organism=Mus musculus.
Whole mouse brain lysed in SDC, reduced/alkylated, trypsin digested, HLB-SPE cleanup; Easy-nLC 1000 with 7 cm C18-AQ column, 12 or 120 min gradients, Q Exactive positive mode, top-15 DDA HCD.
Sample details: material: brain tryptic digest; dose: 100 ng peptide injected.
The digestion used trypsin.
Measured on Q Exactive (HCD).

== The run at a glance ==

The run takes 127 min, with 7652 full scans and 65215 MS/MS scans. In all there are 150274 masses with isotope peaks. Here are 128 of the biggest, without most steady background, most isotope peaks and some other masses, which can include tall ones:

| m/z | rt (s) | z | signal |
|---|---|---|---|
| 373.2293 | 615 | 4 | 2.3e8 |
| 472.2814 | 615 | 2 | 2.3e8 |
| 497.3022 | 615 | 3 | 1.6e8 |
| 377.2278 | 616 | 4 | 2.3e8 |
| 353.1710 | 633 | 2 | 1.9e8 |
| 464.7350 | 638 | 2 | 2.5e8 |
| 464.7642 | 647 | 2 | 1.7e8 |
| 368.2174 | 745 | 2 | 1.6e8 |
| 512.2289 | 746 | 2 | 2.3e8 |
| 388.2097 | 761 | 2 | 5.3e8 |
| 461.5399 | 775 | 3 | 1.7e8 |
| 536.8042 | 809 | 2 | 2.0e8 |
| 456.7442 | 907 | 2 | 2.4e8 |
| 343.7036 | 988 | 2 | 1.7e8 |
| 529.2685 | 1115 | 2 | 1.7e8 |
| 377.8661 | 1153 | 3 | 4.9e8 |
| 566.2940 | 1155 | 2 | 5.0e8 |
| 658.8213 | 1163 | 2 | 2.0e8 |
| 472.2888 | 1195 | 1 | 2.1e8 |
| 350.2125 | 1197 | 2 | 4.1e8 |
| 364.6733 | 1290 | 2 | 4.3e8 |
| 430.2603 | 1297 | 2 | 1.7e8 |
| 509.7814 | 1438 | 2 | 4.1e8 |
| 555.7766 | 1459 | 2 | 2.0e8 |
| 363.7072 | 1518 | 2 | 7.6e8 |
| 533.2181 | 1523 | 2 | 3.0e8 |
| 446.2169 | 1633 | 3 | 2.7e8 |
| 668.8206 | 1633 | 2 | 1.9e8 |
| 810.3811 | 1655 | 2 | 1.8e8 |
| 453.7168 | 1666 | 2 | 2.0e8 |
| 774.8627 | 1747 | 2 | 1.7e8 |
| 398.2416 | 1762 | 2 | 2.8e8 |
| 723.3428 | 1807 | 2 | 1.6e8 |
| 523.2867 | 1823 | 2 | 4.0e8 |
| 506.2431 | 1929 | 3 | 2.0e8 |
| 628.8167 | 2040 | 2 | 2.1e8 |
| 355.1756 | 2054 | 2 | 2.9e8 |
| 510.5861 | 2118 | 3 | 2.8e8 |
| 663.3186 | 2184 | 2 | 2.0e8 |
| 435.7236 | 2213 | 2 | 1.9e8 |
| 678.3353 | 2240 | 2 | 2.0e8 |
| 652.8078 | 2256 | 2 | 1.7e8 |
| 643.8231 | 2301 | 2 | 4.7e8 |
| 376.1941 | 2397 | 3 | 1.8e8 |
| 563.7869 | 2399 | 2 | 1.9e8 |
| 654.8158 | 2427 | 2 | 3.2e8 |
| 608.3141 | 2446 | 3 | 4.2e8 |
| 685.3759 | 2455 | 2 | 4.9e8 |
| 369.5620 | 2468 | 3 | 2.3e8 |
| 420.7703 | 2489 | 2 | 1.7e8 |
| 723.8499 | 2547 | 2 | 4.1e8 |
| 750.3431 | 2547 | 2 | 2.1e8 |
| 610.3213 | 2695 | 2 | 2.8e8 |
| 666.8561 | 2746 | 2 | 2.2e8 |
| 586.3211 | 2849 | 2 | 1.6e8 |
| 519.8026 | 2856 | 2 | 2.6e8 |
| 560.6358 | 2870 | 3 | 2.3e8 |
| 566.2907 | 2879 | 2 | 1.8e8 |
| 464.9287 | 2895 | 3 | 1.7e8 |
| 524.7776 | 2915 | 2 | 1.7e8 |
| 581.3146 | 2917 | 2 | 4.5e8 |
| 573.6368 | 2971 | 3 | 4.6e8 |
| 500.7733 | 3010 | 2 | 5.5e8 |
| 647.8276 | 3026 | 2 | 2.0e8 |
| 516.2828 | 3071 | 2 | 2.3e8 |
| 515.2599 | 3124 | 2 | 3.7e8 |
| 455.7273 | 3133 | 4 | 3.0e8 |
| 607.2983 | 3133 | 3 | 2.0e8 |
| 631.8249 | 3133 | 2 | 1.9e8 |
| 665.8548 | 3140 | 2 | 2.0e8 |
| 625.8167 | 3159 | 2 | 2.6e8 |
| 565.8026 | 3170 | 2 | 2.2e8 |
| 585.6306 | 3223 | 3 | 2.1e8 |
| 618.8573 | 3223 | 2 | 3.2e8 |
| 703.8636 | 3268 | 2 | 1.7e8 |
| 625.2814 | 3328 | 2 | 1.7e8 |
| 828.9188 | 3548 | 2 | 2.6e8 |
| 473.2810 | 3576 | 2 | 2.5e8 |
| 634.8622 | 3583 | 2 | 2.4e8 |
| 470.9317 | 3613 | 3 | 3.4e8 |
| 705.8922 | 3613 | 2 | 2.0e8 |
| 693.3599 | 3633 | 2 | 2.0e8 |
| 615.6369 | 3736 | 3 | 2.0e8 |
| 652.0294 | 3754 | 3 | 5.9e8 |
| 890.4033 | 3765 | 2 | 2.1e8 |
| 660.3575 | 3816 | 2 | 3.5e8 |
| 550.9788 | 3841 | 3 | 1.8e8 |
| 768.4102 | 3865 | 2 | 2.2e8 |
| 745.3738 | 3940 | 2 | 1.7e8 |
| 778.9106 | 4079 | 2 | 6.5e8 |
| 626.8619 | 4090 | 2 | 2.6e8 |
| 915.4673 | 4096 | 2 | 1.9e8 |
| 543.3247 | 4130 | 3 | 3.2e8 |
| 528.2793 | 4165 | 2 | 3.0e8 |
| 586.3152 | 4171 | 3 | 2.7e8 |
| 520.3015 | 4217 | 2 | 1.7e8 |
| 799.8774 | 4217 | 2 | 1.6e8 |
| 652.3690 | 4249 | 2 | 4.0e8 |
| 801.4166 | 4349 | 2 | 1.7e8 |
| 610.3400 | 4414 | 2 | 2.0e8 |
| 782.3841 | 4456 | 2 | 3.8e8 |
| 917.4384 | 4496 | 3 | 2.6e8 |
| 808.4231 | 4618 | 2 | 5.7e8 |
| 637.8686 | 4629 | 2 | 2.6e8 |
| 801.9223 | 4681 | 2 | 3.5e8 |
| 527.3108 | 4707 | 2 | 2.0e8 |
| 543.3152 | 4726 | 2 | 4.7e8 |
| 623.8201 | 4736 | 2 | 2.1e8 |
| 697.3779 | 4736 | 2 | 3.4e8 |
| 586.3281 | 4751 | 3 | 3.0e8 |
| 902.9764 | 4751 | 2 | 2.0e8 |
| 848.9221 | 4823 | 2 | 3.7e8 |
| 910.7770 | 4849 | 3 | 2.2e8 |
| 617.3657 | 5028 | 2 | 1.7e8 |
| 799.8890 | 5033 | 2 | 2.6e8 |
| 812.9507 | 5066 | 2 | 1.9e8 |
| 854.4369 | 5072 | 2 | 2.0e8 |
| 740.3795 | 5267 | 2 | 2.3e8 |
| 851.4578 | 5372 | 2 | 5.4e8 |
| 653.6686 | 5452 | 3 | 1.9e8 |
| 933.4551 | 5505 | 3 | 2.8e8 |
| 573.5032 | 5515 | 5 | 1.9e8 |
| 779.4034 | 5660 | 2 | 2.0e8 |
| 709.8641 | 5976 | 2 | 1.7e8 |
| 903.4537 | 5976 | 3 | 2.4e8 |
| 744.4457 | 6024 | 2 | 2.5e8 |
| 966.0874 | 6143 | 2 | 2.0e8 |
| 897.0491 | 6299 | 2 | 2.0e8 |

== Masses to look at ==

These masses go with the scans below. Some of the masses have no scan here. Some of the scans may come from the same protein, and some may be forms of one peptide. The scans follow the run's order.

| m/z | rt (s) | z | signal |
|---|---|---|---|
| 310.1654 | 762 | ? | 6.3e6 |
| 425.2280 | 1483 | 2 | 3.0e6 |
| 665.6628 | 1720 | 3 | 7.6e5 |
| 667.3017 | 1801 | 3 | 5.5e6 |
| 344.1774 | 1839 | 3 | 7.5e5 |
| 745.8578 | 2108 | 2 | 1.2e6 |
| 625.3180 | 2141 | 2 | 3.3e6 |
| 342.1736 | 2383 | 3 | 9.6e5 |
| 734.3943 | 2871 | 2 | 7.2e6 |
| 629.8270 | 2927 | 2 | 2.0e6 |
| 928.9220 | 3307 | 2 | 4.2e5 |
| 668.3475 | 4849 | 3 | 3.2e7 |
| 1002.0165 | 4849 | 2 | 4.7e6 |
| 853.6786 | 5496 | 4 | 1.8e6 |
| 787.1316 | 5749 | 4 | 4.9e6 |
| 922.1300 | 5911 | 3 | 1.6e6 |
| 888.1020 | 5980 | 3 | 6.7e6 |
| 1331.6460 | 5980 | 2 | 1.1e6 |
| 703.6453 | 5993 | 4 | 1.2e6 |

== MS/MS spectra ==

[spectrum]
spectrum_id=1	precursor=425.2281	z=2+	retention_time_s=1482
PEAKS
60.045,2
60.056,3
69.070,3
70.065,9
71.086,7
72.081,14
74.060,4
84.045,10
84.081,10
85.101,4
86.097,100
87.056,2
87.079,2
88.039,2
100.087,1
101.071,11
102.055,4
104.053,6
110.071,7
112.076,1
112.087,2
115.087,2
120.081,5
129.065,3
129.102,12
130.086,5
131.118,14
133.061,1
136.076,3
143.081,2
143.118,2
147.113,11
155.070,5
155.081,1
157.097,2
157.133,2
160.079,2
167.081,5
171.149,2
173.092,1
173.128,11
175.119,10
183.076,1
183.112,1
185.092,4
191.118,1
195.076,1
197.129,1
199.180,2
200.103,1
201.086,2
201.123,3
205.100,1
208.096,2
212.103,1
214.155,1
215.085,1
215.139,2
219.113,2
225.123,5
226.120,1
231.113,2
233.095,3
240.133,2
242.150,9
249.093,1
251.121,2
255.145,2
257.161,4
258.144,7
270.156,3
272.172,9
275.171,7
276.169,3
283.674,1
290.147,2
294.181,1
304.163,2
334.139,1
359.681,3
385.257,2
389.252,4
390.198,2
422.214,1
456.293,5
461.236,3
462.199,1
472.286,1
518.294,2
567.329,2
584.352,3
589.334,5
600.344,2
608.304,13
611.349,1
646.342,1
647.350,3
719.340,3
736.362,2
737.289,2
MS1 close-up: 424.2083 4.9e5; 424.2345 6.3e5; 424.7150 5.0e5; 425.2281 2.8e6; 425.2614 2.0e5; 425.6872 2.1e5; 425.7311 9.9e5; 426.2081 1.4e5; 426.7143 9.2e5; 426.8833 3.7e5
First choice: IQFADQK [confident]
Protein: Putative adenosylhomocysteinase 3 (Ahcyl2, Q68FL4)
Ion assignments: y1+ 147.113; y2+ 275.171; y3+ 390.198; y4+ 461.236; y5+ 608.304; y6+ 736.362; b2+ 242.150; y1-H2O+ 129.102; y1-NH3+ 130.086; y2-H2O+ 257.161; y2-NH3+ 258.144; y6-NH3+ 719.340; y6-H2O++ 359.681; b2-NH3+ 225.123; a2+ 214.155; internal-FAD 334.139; internal-QFAD 462.199; immonium Q-NH3 84.045; immonium K-NH3 84.081; immonium L/I 86.097; immonium D 88.039; immonium Q 101.071; immonium F 120.081

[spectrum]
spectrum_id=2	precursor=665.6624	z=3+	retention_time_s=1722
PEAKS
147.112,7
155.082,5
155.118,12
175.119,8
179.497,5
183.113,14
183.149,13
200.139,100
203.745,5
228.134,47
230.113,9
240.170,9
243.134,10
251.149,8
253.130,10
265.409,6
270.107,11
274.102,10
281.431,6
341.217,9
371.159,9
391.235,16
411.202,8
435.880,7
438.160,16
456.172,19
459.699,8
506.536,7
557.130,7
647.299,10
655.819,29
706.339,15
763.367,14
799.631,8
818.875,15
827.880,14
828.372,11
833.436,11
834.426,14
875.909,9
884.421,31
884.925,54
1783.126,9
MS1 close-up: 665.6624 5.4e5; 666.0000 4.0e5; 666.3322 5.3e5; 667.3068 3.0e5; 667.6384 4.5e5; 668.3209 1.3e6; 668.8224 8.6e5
First choice: NILENTPENHPDHSHLK [probable]
Protein: Intersectin-1 (Itsn1, Q9Z0R4)
Ion assignments: y1+ 147.112; y7+ 833.436; y11++ 655.819; y12++ 706.339; y13++ 763.367; y14++ 827.880; y15++ 884.421; b2+ 228.134; b3+ 341.217; y11-NH3++ 647.299; y14-H2O++ 818.875; y15-NH3++ 875.909; a2+ 200.139; internal-LE 243.134; internal-HL 251.149; y15++ M+1 884.925

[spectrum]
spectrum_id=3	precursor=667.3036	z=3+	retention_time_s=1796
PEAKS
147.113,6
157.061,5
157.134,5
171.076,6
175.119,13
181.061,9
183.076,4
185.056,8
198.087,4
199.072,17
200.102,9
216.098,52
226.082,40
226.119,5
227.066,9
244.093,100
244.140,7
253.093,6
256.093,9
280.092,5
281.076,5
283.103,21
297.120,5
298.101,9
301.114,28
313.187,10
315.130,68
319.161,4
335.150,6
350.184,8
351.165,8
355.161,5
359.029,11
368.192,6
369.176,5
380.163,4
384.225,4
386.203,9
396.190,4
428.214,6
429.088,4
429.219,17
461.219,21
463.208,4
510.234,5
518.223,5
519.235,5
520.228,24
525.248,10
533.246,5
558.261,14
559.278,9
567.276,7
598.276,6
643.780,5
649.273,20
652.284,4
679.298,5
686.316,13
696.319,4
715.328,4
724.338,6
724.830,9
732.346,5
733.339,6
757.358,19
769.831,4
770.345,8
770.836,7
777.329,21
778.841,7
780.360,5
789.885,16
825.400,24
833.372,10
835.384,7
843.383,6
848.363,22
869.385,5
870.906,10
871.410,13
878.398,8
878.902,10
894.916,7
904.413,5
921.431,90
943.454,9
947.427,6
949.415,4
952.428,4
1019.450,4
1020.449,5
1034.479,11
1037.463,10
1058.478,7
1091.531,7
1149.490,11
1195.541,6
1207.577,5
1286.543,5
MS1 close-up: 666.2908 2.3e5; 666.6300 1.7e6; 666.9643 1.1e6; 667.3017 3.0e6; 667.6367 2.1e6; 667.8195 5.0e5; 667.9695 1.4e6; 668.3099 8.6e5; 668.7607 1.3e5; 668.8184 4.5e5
First choice: no peptide assigned

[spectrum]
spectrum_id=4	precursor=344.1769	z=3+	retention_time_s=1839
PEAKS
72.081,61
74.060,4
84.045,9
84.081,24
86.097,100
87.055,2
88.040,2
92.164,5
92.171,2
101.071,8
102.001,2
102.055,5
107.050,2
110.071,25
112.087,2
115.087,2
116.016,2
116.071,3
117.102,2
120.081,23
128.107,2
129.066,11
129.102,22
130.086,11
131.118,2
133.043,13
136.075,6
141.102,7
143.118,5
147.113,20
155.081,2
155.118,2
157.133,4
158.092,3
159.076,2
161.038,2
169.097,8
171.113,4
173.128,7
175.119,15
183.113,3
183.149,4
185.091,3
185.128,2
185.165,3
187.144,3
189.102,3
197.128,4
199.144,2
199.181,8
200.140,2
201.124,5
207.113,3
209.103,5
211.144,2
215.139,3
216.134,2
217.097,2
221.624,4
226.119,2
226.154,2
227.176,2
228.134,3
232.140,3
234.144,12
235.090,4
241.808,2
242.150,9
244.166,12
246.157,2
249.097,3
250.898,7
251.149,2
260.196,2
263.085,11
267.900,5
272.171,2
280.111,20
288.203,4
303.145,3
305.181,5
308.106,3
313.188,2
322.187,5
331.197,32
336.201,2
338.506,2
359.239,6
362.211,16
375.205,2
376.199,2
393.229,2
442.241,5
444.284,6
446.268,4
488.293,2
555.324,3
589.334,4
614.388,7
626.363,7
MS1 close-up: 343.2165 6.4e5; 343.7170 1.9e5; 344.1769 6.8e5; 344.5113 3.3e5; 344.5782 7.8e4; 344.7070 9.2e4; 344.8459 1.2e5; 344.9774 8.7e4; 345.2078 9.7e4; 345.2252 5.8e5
First choice: C[Carbamidomethyl]FPAIHASK [confident]
Protein: Choline transporter-like protein 2 (Slc44a2, Q8BY89)
Ion assignments: y1+ 147.113; y1++ 74.060; y2+ 234.144; y3+ 305.181; y4+ 442.241; y4++ 221.624; y5+ 555.324; y6+ 626.363; y7++ 362.211; y7+++ 241.808; b2+ 308.106; y1-H2O+ 129.102; y1-NH3+ 130.086; y2-H2O+ 216.134; a1+ 133.043; a2+ 280.111; internal-AIH 322.187; immonium K-NH3 84.081; immonium L/I 86.097; immonium H 110.071; immonium F 120.081

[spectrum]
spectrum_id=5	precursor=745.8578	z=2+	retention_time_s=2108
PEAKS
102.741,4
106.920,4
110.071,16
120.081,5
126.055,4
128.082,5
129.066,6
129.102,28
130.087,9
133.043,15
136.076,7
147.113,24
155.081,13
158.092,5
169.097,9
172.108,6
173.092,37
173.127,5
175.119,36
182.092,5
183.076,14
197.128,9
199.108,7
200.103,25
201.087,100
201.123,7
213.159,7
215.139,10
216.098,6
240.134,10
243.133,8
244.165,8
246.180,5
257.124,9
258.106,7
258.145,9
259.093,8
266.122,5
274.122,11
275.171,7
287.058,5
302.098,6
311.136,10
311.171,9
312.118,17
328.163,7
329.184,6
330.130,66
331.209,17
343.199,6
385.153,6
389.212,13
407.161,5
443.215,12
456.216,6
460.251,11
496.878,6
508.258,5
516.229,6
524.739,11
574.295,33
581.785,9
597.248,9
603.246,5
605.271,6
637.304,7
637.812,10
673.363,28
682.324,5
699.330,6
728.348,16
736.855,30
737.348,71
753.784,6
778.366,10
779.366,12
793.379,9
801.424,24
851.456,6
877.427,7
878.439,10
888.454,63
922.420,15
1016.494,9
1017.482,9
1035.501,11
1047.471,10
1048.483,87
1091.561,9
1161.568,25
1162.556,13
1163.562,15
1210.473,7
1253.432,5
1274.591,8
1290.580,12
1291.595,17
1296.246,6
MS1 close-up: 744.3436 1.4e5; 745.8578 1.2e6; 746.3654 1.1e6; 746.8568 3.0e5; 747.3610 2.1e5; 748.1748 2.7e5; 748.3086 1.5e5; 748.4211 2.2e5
First choice: AEELC[Carbamidomethyl]SQVNEGVR [confident]
Protein: Intersectin-1 (Itsn1, Q9Z0R4) (or a close relative)
Ion assignments: y1+ 175.119; y3+ 331.209; y4+ 460.251; y5+ 574.295; y6+ 673.363; y7+ 801.424; y8+ 888.454; y9+ 1048.483; y10+ 1161.568; b2+ 201.087; b3+ 330.130; b4+ 443.215; b5+ 603.246; y1-NH3+ 158.092; y9-NH3++ 516.229; b2-H2O+ 183.076; b3-H2O+ 312.118; a2+ 173.092; internal-EL-CO 215.139; internal-SQ 216.098; internal-EL 243.133; internal-EE 259.093; internal-LC[Carbamidomethyl] 274.122; immonium C(cam) 133.043
Further peaks fit a co-eluting peptide: AQQQLEQEFNQK (2+, m/z 745.87): y1+ 147.113; b2+ 200.103; y2+ 275.171; b3+ 328.163; y3+ 389.212; y6+ 793.379; y7+ 922.420; y9+ 1163.562

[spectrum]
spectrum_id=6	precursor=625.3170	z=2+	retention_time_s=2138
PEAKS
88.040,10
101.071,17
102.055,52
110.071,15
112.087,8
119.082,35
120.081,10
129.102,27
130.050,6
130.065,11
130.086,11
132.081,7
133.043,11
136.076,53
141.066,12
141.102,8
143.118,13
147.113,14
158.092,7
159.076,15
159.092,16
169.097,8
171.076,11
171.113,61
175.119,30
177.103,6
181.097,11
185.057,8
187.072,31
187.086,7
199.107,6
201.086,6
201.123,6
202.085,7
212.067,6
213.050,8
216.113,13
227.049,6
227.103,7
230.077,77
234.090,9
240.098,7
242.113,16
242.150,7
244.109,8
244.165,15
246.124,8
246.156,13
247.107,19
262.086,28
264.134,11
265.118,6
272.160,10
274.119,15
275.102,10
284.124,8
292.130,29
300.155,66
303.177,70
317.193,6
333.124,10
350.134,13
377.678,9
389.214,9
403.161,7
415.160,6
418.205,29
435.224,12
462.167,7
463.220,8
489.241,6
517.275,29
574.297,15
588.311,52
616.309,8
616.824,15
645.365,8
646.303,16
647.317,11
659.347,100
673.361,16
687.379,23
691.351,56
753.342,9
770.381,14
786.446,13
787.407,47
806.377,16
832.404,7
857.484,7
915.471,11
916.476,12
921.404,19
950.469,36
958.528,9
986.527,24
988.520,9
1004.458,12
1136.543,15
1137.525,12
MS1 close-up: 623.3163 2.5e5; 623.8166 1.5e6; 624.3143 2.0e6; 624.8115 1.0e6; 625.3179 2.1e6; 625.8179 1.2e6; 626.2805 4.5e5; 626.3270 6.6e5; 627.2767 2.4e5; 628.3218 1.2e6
First choice: LGEYQAAVDGAR [confident]
Protein: Clathrin heavy chain 1 (Cltc, Q68FD5)
Ion assignments: y1+ 175.119; y2+ 246.156; y3+ 303.177; y4+ 418.205; y5+ 517.275; y6+ 588.311; y7+ 659.347; y8+ 787.407; y9+ 950.469; y11+ 1136.543; b2+ 171.113; b3+ 300.155; b4+ 463.220; y1-NH3+ 158.092; y8-NH3+ 770.381; a2+ 143.118; a3+ 272.160; a4+ 435.224; prec-H2O++ 616.309; internal-AAV 242.150; internal-GEY 350.134; immonium D 88.040; immonium Q 101.071; immonium E 102.055; immonium R-NH3 112.087; immonium Y 136.076

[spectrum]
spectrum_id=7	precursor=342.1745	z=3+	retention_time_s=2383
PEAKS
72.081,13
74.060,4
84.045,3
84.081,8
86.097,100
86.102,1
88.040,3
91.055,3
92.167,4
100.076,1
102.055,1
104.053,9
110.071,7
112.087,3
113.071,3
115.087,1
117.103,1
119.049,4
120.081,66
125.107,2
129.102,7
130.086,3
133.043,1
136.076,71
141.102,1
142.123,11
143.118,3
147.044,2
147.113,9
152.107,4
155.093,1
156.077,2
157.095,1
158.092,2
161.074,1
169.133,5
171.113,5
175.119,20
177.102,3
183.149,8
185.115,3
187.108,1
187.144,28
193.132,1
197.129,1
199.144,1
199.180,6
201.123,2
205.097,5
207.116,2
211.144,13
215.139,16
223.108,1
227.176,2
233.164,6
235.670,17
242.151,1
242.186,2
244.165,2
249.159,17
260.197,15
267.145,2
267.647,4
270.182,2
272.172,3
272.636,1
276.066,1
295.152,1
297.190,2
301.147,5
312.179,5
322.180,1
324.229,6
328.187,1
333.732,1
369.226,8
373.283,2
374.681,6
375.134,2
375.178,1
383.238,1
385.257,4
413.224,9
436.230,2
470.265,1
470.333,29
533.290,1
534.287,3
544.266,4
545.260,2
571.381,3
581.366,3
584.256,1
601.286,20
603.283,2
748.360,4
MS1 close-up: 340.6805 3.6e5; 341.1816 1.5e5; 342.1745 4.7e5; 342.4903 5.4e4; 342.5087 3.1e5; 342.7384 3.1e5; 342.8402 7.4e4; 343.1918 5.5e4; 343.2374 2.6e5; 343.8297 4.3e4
First choice: YIFGMTHR [confident]
Protein: NADH dehydrogenase [ubiquinone] 1 alpha subcomplex subunit 9, mitochondrial (Ndufa9, Q9DC69)
Ion assignments: y1+ 175.119; y2+ 312.179; y3+ 413.224; y3++ 207.116; y4+ 544.266; y4++ 272.636; y5+ 601.286; y5++ 301.147; y6+ 748.360; y6++ 374.681; y1-NH3+ 158.092; y2-NH3+ 295.152; y5-NH3+ 584.256; a2+ 249.159; internal-FG-CO 177.102; internal-FG 205.097; immonium T 74.060; immonium L/I 86.097; immonium M 104.053; immonium H 110.071; immonium R-NH3 112.087; immonium F 120.081; immonium Y 136.076

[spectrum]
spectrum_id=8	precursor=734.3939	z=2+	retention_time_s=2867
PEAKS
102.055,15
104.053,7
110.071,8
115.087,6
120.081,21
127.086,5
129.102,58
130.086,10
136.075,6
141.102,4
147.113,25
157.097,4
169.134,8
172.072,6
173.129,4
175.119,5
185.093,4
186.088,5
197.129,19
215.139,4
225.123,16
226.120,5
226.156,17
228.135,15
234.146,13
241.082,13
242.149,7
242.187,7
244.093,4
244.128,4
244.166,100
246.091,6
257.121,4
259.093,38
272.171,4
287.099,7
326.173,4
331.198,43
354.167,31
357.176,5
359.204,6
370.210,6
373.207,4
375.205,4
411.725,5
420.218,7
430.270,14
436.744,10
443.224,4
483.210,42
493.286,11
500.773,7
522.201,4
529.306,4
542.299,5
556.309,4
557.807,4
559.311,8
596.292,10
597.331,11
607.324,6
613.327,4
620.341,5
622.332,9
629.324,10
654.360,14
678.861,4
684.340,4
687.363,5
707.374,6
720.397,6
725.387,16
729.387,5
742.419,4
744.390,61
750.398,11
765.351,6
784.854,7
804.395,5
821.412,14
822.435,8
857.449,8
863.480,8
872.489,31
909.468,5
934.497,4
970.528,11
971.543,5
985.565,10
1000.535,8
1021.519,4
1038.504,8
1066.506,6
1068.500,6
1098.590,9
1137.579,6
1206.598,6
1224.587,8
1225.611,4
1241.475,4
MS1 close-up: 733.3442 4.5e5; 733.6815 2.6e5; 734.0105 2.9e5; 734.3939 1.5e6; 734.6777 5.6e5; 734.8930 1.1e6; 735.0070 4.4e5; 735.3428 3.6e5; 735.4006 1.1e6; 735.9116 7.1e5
First choice: [Gln->pyro-Glu]-QIEELKGQEVSPK [confident]
Protein: Ubiquitin carboxyl-terminal hydrolase isozyme L1 (Uchl1, Q9R0P9)
Ion assignments: y1+ 147.113; y2+ 244.166; y3+ 331.198; y4+ 430.270; y5+ 559.311; y6+ 687.363; y7+ 744.390; y8+ 872.489; y8++ 436.744; y9+ 985.565; y9++ 493.286; y10++ 557.807; y11++ 622.332; y12++ 678.861; b2+ 225.123; b3+ 354.167; b4+ 483.210; b5+ 596.292; b8+ 909.468; b9+ 1038.504; b10+ 1137.579; y1-H2O+ 129.102; y1-NH3+ 130.086; y2-H2O+ 226.156; y11-H2O++ 613.327; b11-H2O+ 1206.598; a2+ 197.129; a3+ 326.173; prec-H2O++ 725.387; internal-SP 185.093; internal-GQ 186.088; internal-EE-H2O 241.082; internal-LK 242.187; internal-EE 259.093; internal-QEV 357.176; internal-KGQE 443.224; immonium E 102.055
Further peaks fit a co-eluting peptide: GVSGDREENSFSLNSSISSAR (3+, m/z 733.68): b2+ 157.097; y1+ 175.119; b3+ 244.128; y4+ 420.218; y6+ 620.341; y8+ 821.412; y9+ 934.497

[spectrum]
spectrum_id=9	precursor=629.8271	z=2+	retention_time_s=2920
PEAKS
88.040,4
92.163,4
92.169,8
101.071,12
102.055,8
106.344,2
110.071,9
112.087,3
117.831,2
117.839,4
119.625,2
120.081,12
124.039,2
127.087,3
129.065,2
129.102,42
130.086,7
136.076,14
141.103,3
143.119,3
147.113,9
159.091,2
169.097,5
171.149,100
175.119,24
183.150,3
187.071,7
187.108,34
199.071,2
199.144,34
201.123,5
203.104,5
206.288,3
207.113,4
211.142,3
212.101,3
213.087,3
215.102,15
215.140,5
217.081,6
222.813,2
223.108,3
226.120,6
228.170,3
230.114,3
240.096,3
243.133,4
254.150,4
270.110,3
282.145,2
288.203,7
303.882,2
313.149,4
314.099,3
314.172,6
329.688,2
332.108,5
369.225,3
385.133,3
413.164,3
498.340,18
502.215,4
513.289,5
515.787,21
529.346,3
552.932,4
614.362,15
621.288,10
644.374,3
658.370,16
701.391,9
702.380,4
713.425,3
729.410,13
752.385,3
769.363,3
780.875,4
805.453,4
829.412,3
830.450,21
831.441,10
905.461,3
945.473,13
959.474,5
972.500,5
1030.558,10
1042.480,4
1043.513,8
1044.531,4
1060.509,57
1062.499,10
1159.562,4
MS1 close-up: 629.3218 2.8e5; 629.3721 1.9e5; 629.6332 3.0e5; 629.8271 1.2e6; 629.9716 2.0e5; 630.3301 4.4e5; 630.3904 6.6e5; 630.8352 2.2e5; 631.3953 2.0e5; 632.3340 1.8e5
First choice: VVDDTAC[Carbamidomethyl]PLLR [confident]
Protein: Choline transporter-like protein 2 (Slc44a2, Q8BY89)
Ion assignments: y1+ 175.119; y2+ 288.203; y4+ 498.340; y5+ 658.370; y5++ 329.688; y6+ 729.410; y7+ 830.450; y8+ 945.473; y9+ 1060.509; b2+ 199.144; b3+ 314.172; a2+ 171.149; internal-PL-CO 183.150; internal-VD-CO 187.108; internal-DT-H2O 199.071; internal-PL 211.142; internal-VD 215.102; internal-DT 217.081; internal-DDT-H2O 314.099; internal-DDT 332.108; immonium D 88.040; immonium R-NH3 112.087

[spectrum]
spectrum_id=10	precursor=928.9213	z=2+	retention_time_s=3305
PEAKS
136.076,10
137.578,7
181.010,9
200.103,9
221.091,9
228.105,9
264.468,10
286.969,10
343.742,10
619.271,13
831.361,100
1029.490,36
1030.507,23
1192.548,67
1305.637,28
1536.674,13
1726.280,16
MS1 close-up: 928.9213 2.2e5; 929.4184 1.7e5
First choice: GYSDEIYVVPDDSQNR [probable]
Protein: Rho GTPase-activating protein 5 (Arhgap5, P97393)
Ion assignments: y5+ 619.271; y7+ 831.361; y9+ 1029.490; y10+ 1192.548; y11+ 1305.637; b2+ 221.091; immonium Y 136.076

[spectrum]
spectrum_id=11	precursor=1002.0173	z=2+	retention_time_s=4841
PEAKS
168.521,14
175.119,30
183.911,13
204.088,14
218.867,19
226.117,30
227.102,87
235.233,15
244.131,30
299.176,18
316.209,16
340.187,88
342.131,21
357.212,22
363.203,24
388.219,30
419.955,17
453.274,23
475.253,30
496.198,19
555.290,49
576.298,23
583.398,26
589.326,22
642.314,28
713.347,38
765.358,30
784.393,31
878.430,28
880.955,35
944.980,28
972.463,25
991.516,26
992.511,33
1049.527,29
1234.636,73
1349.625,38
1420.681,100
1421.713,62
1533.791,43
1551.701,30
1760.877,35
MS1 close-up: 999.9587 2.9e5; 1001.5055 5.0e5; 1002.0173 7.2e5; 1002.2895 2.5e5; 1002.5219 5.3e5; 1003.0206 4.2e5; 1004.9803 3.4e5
First choice: KDPELWGSVLLESNPYR [probable]
Protein: Clathrin heavy chain 1 (Cltc, Q68FD5)
Ion assignments: y1+ 175.119; y6+ 765.358; y7+ 878.430; y8+ 991.516; y11+ 1234.636; y13+ 1533.791; b2+ 244.131; b2-H2O+ 226.117; b2-NH3+ 227.102; internal-PEL 340.187; internal-GSVL 357.212

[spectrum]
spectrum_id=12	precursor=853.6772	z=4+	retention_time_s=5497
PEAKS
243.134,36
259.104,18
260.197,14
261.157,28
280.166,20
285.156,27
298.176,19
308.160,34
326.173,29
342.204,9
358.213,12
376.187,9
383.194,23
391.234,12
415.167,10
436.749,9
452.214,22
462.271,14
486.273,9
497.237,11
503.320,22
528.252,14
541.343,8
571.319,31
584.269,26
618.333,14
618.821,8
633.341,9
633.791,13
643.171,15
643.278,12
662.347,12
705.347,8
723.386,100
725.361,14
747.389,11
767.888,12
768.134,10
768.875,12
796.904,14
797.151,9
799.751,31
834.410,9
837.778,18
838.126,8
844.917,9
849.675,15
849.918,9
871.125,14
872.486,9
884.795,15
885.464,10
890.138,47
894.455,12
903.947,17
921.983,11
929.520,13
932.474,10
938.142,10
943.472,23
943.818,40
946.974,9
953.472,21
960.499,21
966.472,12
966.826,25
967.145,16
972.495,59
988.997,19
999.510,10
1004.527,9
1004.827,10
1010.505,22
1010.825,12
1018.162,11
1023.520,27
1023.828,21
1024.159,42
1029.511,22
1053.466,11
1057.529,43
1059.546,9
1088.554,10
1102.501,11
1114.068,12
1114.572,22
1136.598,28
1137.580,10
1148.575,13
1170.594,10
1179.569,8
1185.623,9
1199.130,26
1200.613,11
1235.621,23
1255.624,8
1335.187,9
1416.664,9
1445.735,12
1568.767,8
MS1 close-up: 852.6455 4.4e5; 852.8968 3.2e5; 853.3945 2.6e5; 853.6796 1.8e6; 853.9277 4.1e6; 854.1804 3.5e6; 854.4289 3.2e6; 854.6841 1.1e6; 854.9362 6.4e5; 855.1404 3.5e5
First choice: [Gln->pyro-Glu]-QTIGNSC[Carbamidomethyl]GTIGLIHAVANNQDKLEFEDGSVLK [confident]
Protein: Ubiquitin carboxyl-terminal hydrolase isozyme L1 (Uchl1, Q9R0P9)
Ion assignments: y2+ 260.197; y5+ 503.320; y7+ 747.389; y8+ 894.455; y10+ 1136.598; y16++ 903.947; y17++ 953.472; y18++ 988.997; y19++ 1057.529; y19+++ 705.347; y20++ 1114.068; y21++ 1170.594; y22++ 1199.130; y22+++ 799.751; y24+++ 871.125; y25+++ 890.138; y26+++ 943.472; y27+++ 972.495; y28+++ 1010.505; y29+++ 1029.511; b3+ 326.173; b4+ 383.194; b5+ 497.237; b6+ 584.269; b3-H2O+ 308.160; a3+ 298.176; internal-GNS 259.104; internal-IGN 285.156; y20++ M+1 1114.572

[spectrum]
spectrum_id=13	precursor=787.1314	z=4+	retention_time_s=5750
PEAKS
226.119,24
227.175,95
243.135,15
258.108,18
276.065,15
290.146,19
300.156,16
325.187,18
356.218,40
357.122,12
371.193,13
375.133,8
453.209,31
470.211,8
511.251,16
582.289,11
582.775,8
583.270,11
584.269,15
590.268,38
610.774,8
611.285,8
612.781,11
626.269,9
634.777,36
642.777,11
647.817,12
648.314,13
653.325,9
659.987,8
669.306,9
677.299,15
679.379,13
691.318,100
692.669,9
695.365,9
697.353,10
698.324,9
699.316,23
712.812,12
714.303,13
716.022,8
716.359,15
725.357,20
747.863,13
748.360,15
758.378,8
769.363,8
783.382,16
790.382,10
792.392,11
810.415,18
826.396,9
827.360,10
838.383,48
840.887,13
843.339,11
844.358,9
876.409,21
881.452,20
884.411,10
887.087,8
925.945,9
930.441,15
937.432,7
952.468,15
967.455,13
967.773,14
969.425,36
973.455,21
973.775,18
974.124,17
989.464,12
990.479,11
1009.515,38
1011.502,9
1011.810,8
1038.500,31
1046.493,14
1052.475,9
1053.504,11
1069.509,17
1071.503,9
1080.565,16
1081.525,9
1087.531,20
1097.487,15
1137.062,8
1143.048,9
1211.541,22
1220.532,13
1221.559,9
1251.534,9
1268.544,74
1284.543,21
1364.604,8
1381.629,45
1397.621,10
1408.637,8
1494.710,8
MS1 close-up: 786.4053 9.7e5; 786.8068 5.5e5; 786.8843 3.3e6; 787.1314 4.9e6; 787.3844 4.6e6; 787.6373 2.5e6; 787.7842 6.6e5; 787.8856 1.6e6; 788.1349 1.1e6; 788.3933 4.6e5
First choice: LLEM[Oxidation]NLMHAPQVADAILGNQMFTHYDR with an M+1 precursor [likely]; LLEMN[Deamidated]LM[Oxidation]HAPQVADAILGNQMFTHYDR [unlikely]
Protein: Clathrin heavy chain 1 (Cltc, Q68FD5)
Ion assignments for the first candidate: y2+ 290.146; y3+ 453.209; y4+ 590.268; y5+ 691.318; y6+ 838.383; y7+ 969.425; y8+ 1097.487; y9+ 1211.541; y10+ 1268.544; y10++ 634.777; y11+ 1381.629; y12+ 1494.710; y12++ 747.863; y13++ 783.382; y14++ 840.887; y15++ 876.409; y16++ 925.945; y18++ 1038.500; y18+++ 692.669; y19+++ 716.359; y24+++ 930.441; y25+++ 973.455; b2+ 227.175; b3+ 356.218; b9+ 1069.509; b11++ 647.817; b12++ 697.353; b14++ 790.382; b25+++ 952.468; y10-NH3+ 1251.534; y10-NH3++ 626.269; y11-NH3+ 1364.604; internal-PQ 226.119; internal-LE 243.135; internal-ADA 258.108; internal-DAI 300.156; internal-PQV 325.187; internal-ADAI 371.193; internal-PQVAD 511.251; internal-PQVADA 582.289; b11++ M+1 648.314; y12++ M+1 748.360

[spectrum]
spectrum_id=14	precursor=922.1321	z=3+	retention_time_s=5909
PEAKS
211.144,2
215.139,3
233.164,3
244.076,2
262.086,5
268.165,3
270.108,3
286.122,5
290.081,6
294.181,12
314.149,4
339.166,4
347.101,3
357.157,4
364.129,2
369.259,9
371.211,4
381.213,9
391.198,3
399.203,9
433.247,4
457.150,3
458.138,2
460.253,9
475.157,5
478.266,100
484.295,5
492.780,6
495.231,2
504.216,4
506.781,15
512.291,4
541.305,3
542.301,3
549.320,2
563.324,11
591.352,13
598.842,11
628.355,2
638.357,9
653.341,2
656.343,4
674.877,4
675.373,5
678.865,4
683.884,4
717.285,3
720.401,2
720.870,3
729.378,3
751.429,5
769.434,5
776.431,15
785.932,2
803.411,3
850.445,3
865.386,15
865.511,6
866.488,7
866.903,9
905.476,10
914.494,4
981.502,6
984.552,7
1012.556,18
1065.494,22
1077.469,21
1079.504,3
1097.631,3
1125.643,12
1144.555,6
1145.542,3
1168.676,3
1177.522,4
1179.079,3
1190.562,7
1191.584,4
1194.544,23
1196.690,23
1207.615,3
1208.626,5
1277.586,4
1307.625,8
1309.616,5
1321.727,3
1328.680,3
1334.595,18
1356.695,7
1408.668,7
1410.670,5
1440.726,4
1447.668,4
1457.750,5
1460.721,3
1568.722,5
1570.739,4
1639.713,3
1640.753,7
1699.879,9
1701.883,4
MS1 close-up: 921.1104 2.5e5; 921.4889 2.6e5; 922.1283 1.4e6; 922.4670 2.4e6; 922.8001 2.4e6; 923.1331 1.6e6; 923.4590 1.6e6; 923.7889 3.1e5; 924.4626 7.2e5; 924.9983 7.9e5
First choice: LVRPGDINFLAC[Carbamidomethyl]TLEC[Carbamidomethyl]EGQLPSFK [confident]
Protein: Proenkephalin-A (Penk, P22005)
Ion assignments: y2+ 294.181; y3+ 381.213; y4+ 478.266; y5+ 591.352; y7+ 776.431; y8+ 905.476; y9+ 1065.494; y10+ 1194.544; y11+ 1307.625; y12+ 1408.668; y13+ 1568.722; y14+ 1639.713; b3+ 369.259; b6+ 638.357; b8++ 433.247; b9+ 1012.556; b9++ 506.781; b10+ 1125.643; b10++ 563.324; b11+ 1196.690; b11++ 598.842; b12+ 1356.695; b12++ 678.865; b13+ 1457.750; b13++ 729.378; b14++ 785.932; b15+ 1699.879; b15++ 850.445; b23++ 1309.616; y4-H2O+ 460.253; y10-NH3+ 1177.522; b13-NH3+ 1440.726; b13-NH3++ 720.870; a11+ 1168.676; internal-LP 211.144; internal-TL 215.139; internal-C[Carbamidomethyl]T-H2O 244.076; internal-C[Carbamidomethyl]T 262.086; internal-PGD 270.108; internal-EC[Carbamidomethyl] 290.081; internal-C[Carbamidomethyl]EG 347.101; internal-C[Carbamidomethyl]EGQ 475.157

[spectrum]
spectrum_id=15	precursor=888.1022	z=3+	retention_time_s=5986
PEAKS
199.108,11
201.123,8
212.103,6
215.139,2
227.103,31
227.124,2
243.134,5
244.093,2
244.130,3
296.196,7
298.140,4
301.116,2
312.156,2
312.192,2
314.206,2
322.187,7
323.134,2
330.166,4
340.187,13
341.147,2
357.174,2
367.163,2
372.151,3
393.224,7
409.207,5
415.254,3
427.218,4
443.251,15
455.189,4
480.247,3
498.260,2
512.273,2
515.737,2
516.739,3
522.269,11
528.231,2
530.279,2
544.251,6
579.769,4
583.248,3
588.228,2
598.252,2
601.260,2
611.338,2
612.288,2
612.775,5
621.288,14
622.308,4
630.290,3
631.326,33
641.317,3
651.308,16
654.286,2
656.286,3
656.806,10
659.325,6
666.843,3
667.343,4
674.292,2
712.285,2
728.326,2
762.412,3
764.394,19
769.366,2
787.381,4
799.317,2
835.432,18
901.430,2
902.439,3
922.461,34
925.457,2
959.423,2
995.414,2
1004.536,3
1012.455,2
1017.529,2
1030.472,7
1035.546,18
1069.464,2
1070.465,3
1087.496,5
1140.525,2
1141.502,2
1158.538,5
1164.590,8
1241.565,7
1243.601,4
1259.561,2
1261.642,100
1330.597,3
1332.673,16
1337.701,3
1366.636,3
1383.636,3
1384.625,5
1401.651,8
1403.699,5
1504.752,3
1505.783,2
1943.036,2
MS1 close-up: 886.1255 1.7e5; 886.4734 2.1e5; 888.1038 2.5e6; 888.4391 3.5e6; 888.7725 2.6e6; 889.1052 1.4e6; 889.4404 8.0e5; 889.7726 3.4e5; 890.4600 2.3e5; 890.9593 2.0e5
First choice: LSLESEGANEGATAAPELSALEEAFR [confident]
Protein: Tubulin polymerization-promoting protein (Tppp, Q7TQD2)
Ion assignments: y2+ 322.187; y3+ 393.224; y4+ 522.269; y5+ 651.308; y6+ 764.394; y7+ 835.432; y8+ 922.461; y9+ 1035.546; y10+ 1164.590; y11+ 1261.642; y11++ 631.326; y12+ 1332.673; y12++ 666.843; y13+ 1403.699; y14+ 1504.752; b2+ 201.123; b3+ 314.206; b4+ 443.251; b5+ 530.279; b6+ 659.325; b8+ 787.381; b9+ 901.430; b10+ 1030.472; b11+ 1087.496; b12+ 1158.538; b13+ 1259.561; b14+ 1330.597; b15+ 1401.651; y7-H2O++ 409.207; y9-H2O+ 1017.529; b3-H2O+ 296.196; b5-H2O+ 512.273; b6-H2O+ 641.317; b8-H2O+ 769.366; b10-H2O+ 1012.455; b11-H2O+ 1069.464; b11-NH3+ 1070.465; b12-H2O+ 1140.525; b12-NH3+ 1141.502; b13-H2O+ 1241.565; b15-H2O+ 1383.636; b15-NH3+ 1384.625; a4+ 415.254; internal-PE-CO 199.108; internal-LE-CO 215.139; internal-PE 227.103; internal-LE 243.134; internal-NE 244.093; internal-ATA 244.130; internal-APE 298.140; internal-NEG 301.116; internal-SLE-H2O 312.156; internal-SLE 330.166; internal-PEL 340.187; internal-EGAN 372.151; internal-PELS 427.218; internal-PELSAL 611.338; y12++ M+1 667.343

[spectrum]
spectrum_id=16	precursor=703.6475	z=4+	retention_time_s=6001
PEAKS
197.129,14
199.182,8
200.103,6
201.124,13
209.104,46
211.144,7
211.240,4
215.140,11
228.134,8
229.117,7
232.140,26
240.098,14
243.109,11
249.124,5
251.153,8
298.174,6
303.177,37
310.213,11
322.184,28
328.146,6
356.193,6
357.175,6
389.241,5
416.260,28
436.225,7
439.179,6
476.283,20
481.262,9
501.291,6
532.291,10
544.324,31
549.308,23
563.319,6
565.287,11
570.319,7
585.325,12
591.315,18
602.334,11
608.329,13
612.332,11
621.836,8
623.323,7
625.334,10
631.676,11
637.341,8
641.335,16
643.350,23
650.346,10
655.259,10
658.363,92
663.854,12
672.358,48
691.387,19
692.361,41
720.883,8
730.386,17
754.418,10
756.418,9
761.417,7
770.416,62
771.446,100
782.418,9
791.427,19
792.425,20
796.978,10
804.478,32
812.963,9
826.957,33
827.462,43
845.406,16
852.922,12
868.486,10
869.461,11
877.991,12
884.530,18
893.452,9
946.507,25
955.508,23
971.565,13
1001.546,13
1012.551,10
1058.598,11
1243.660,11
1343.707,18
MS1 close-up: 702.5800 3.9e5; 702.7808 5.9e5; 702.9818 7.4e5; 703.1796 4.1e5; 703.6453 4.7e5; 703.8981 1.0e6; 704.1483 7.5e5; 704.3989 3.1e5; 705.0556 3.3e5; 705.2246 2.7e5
First choice: AHINIQDSIHLTPVLTSSILNQIAGR [confident]
Protein: Serine racemase (Srr, Q9QZX7)
Ion assignments: y2+ 232.140; y3+ 303.177; y4+ 416.260; y5+ 544.324; y6+ 658.363; y7+ 771.446; y8+ 884.530; y9+ 971.565; y10+ 1058.598; y24+++ 868.486; b2+ 209.104; b3+ 322.184; b4+ 436.225; b5+ 549.308; b10++ 565.287; b11++ 621.836; b12+ 1343.707; b12++ 672.358; b13++ 720.883; b14++ 770.416; b15++ 826.957; b16+++ 585.325; b18+++ 643.350; y6-NH3+ 641.335; y7-NH3+ 754.418; b5-NH3+ 532.291; b14-H2O++ 761.417; b18-H2O++ 955.508; b19-NH3++ 1012.551; internal-PV 197.129; internal-SI 201.124; internal-LT 215.140; internal-IN 228.134; internal-NQ 243.109; internal-TPV 298.174; internal-PVL 310.213; internal-NIQ 356.193; internal-IQD 357.175; b15++ M+1 827.462

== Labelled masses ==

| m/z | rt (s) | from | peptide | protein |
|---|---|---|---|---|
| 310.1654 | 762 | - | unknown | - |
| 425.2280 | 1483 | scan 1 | IQFADQK | Ahcyl2 |
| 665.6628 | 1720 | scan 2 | NILENTPENHPDHSHLK | Itsn1 |
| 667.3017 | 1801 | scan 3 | unknown | - |
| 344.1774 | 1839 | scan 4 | C[Carbamidomethyl]FPAIHASK | Slc44a2 |
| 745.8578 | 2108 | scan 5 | AEELC[Carbamidomethyl]SQVNEGVR | Itsn1 (or a close relative) |
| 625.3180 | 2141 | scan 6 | LGEYQAAVDGAR | Cltc |
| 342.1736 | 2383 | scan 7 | YIFGMTHR | Ndufa9 |
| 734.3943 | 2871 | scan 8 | [Gln->pyro-Glu]-QIEELKGQEVSPK | Uchl1 |
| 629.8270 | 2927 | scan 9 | VVDDTAC[Carbamidomethyl]PLLR | Slc44a2 |
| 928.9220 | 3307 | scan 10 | GYSDEIYVVPDDSQNR | Arhgap5 |
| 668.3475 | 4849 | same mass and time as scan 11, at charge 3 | KDPELWGSVLLESNPYR | Cltc |
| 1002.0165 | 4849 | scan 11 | KDPELWGSVLLESNPYR | Cltc |
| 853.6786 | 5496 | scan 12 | [Gln->pyro-Glu]-QTIGNSC[Carbamidomethyl]GTIGLIHAVANNQDKLEFEDGSVLK | Uchl1 |
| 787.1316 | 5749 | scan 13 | LLEM[Oxidation]NLMHAPQVADAILGNQMFTHYDR with an M+1 precursor (modification uncertain) | Cltc |
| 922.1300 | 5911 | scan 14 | LVRPGDINFLAC[Carbamidomethyl]TLEC[Carbamidomethyl]EGQLPSFK | Penk |
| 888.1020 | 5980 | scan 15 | LSLESEGANEGATAAPELSALEEAFR | Tppp |
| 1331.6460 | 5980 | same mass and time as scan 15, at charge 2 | LSLESEGANEGATAAPELSALEEAFR | Tppp |
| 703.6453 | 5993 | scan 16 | AHINIQDSIHLTPVLTSSILNQIAGR | Srr |

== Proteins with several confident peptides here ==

- Scans 2 and 5: 2 peptides of Intersectin-1 (Itsn1, Q9Z0R4). These scans cover residues 1384-1400 and 1406-1418 of its 1714 residues. 1 of the peptides could also come from a close relative.
- Scans 4 and 9: 2 peptides of Choline transporter-like protein 2 (Slc44a2, Q8BY89). These scans cover residues 172-180 and 395-405 of its 706 residues.
- Scans 6, 11 and 13: 3 peptides of Clathrin heavy chain 1 (Cltc, Q68FD5). These scans cover residues 584-610, 951-967 and 1234-1245 of its 1675 residues.
- Scans 8 and 12: 2 peptides of Ubiquitin carboxyl-terminal hydrolase isozyme L1 (Uchl1, Q9R0P9). These scans cover residues 66-78 and 84-115 of its 223 residues.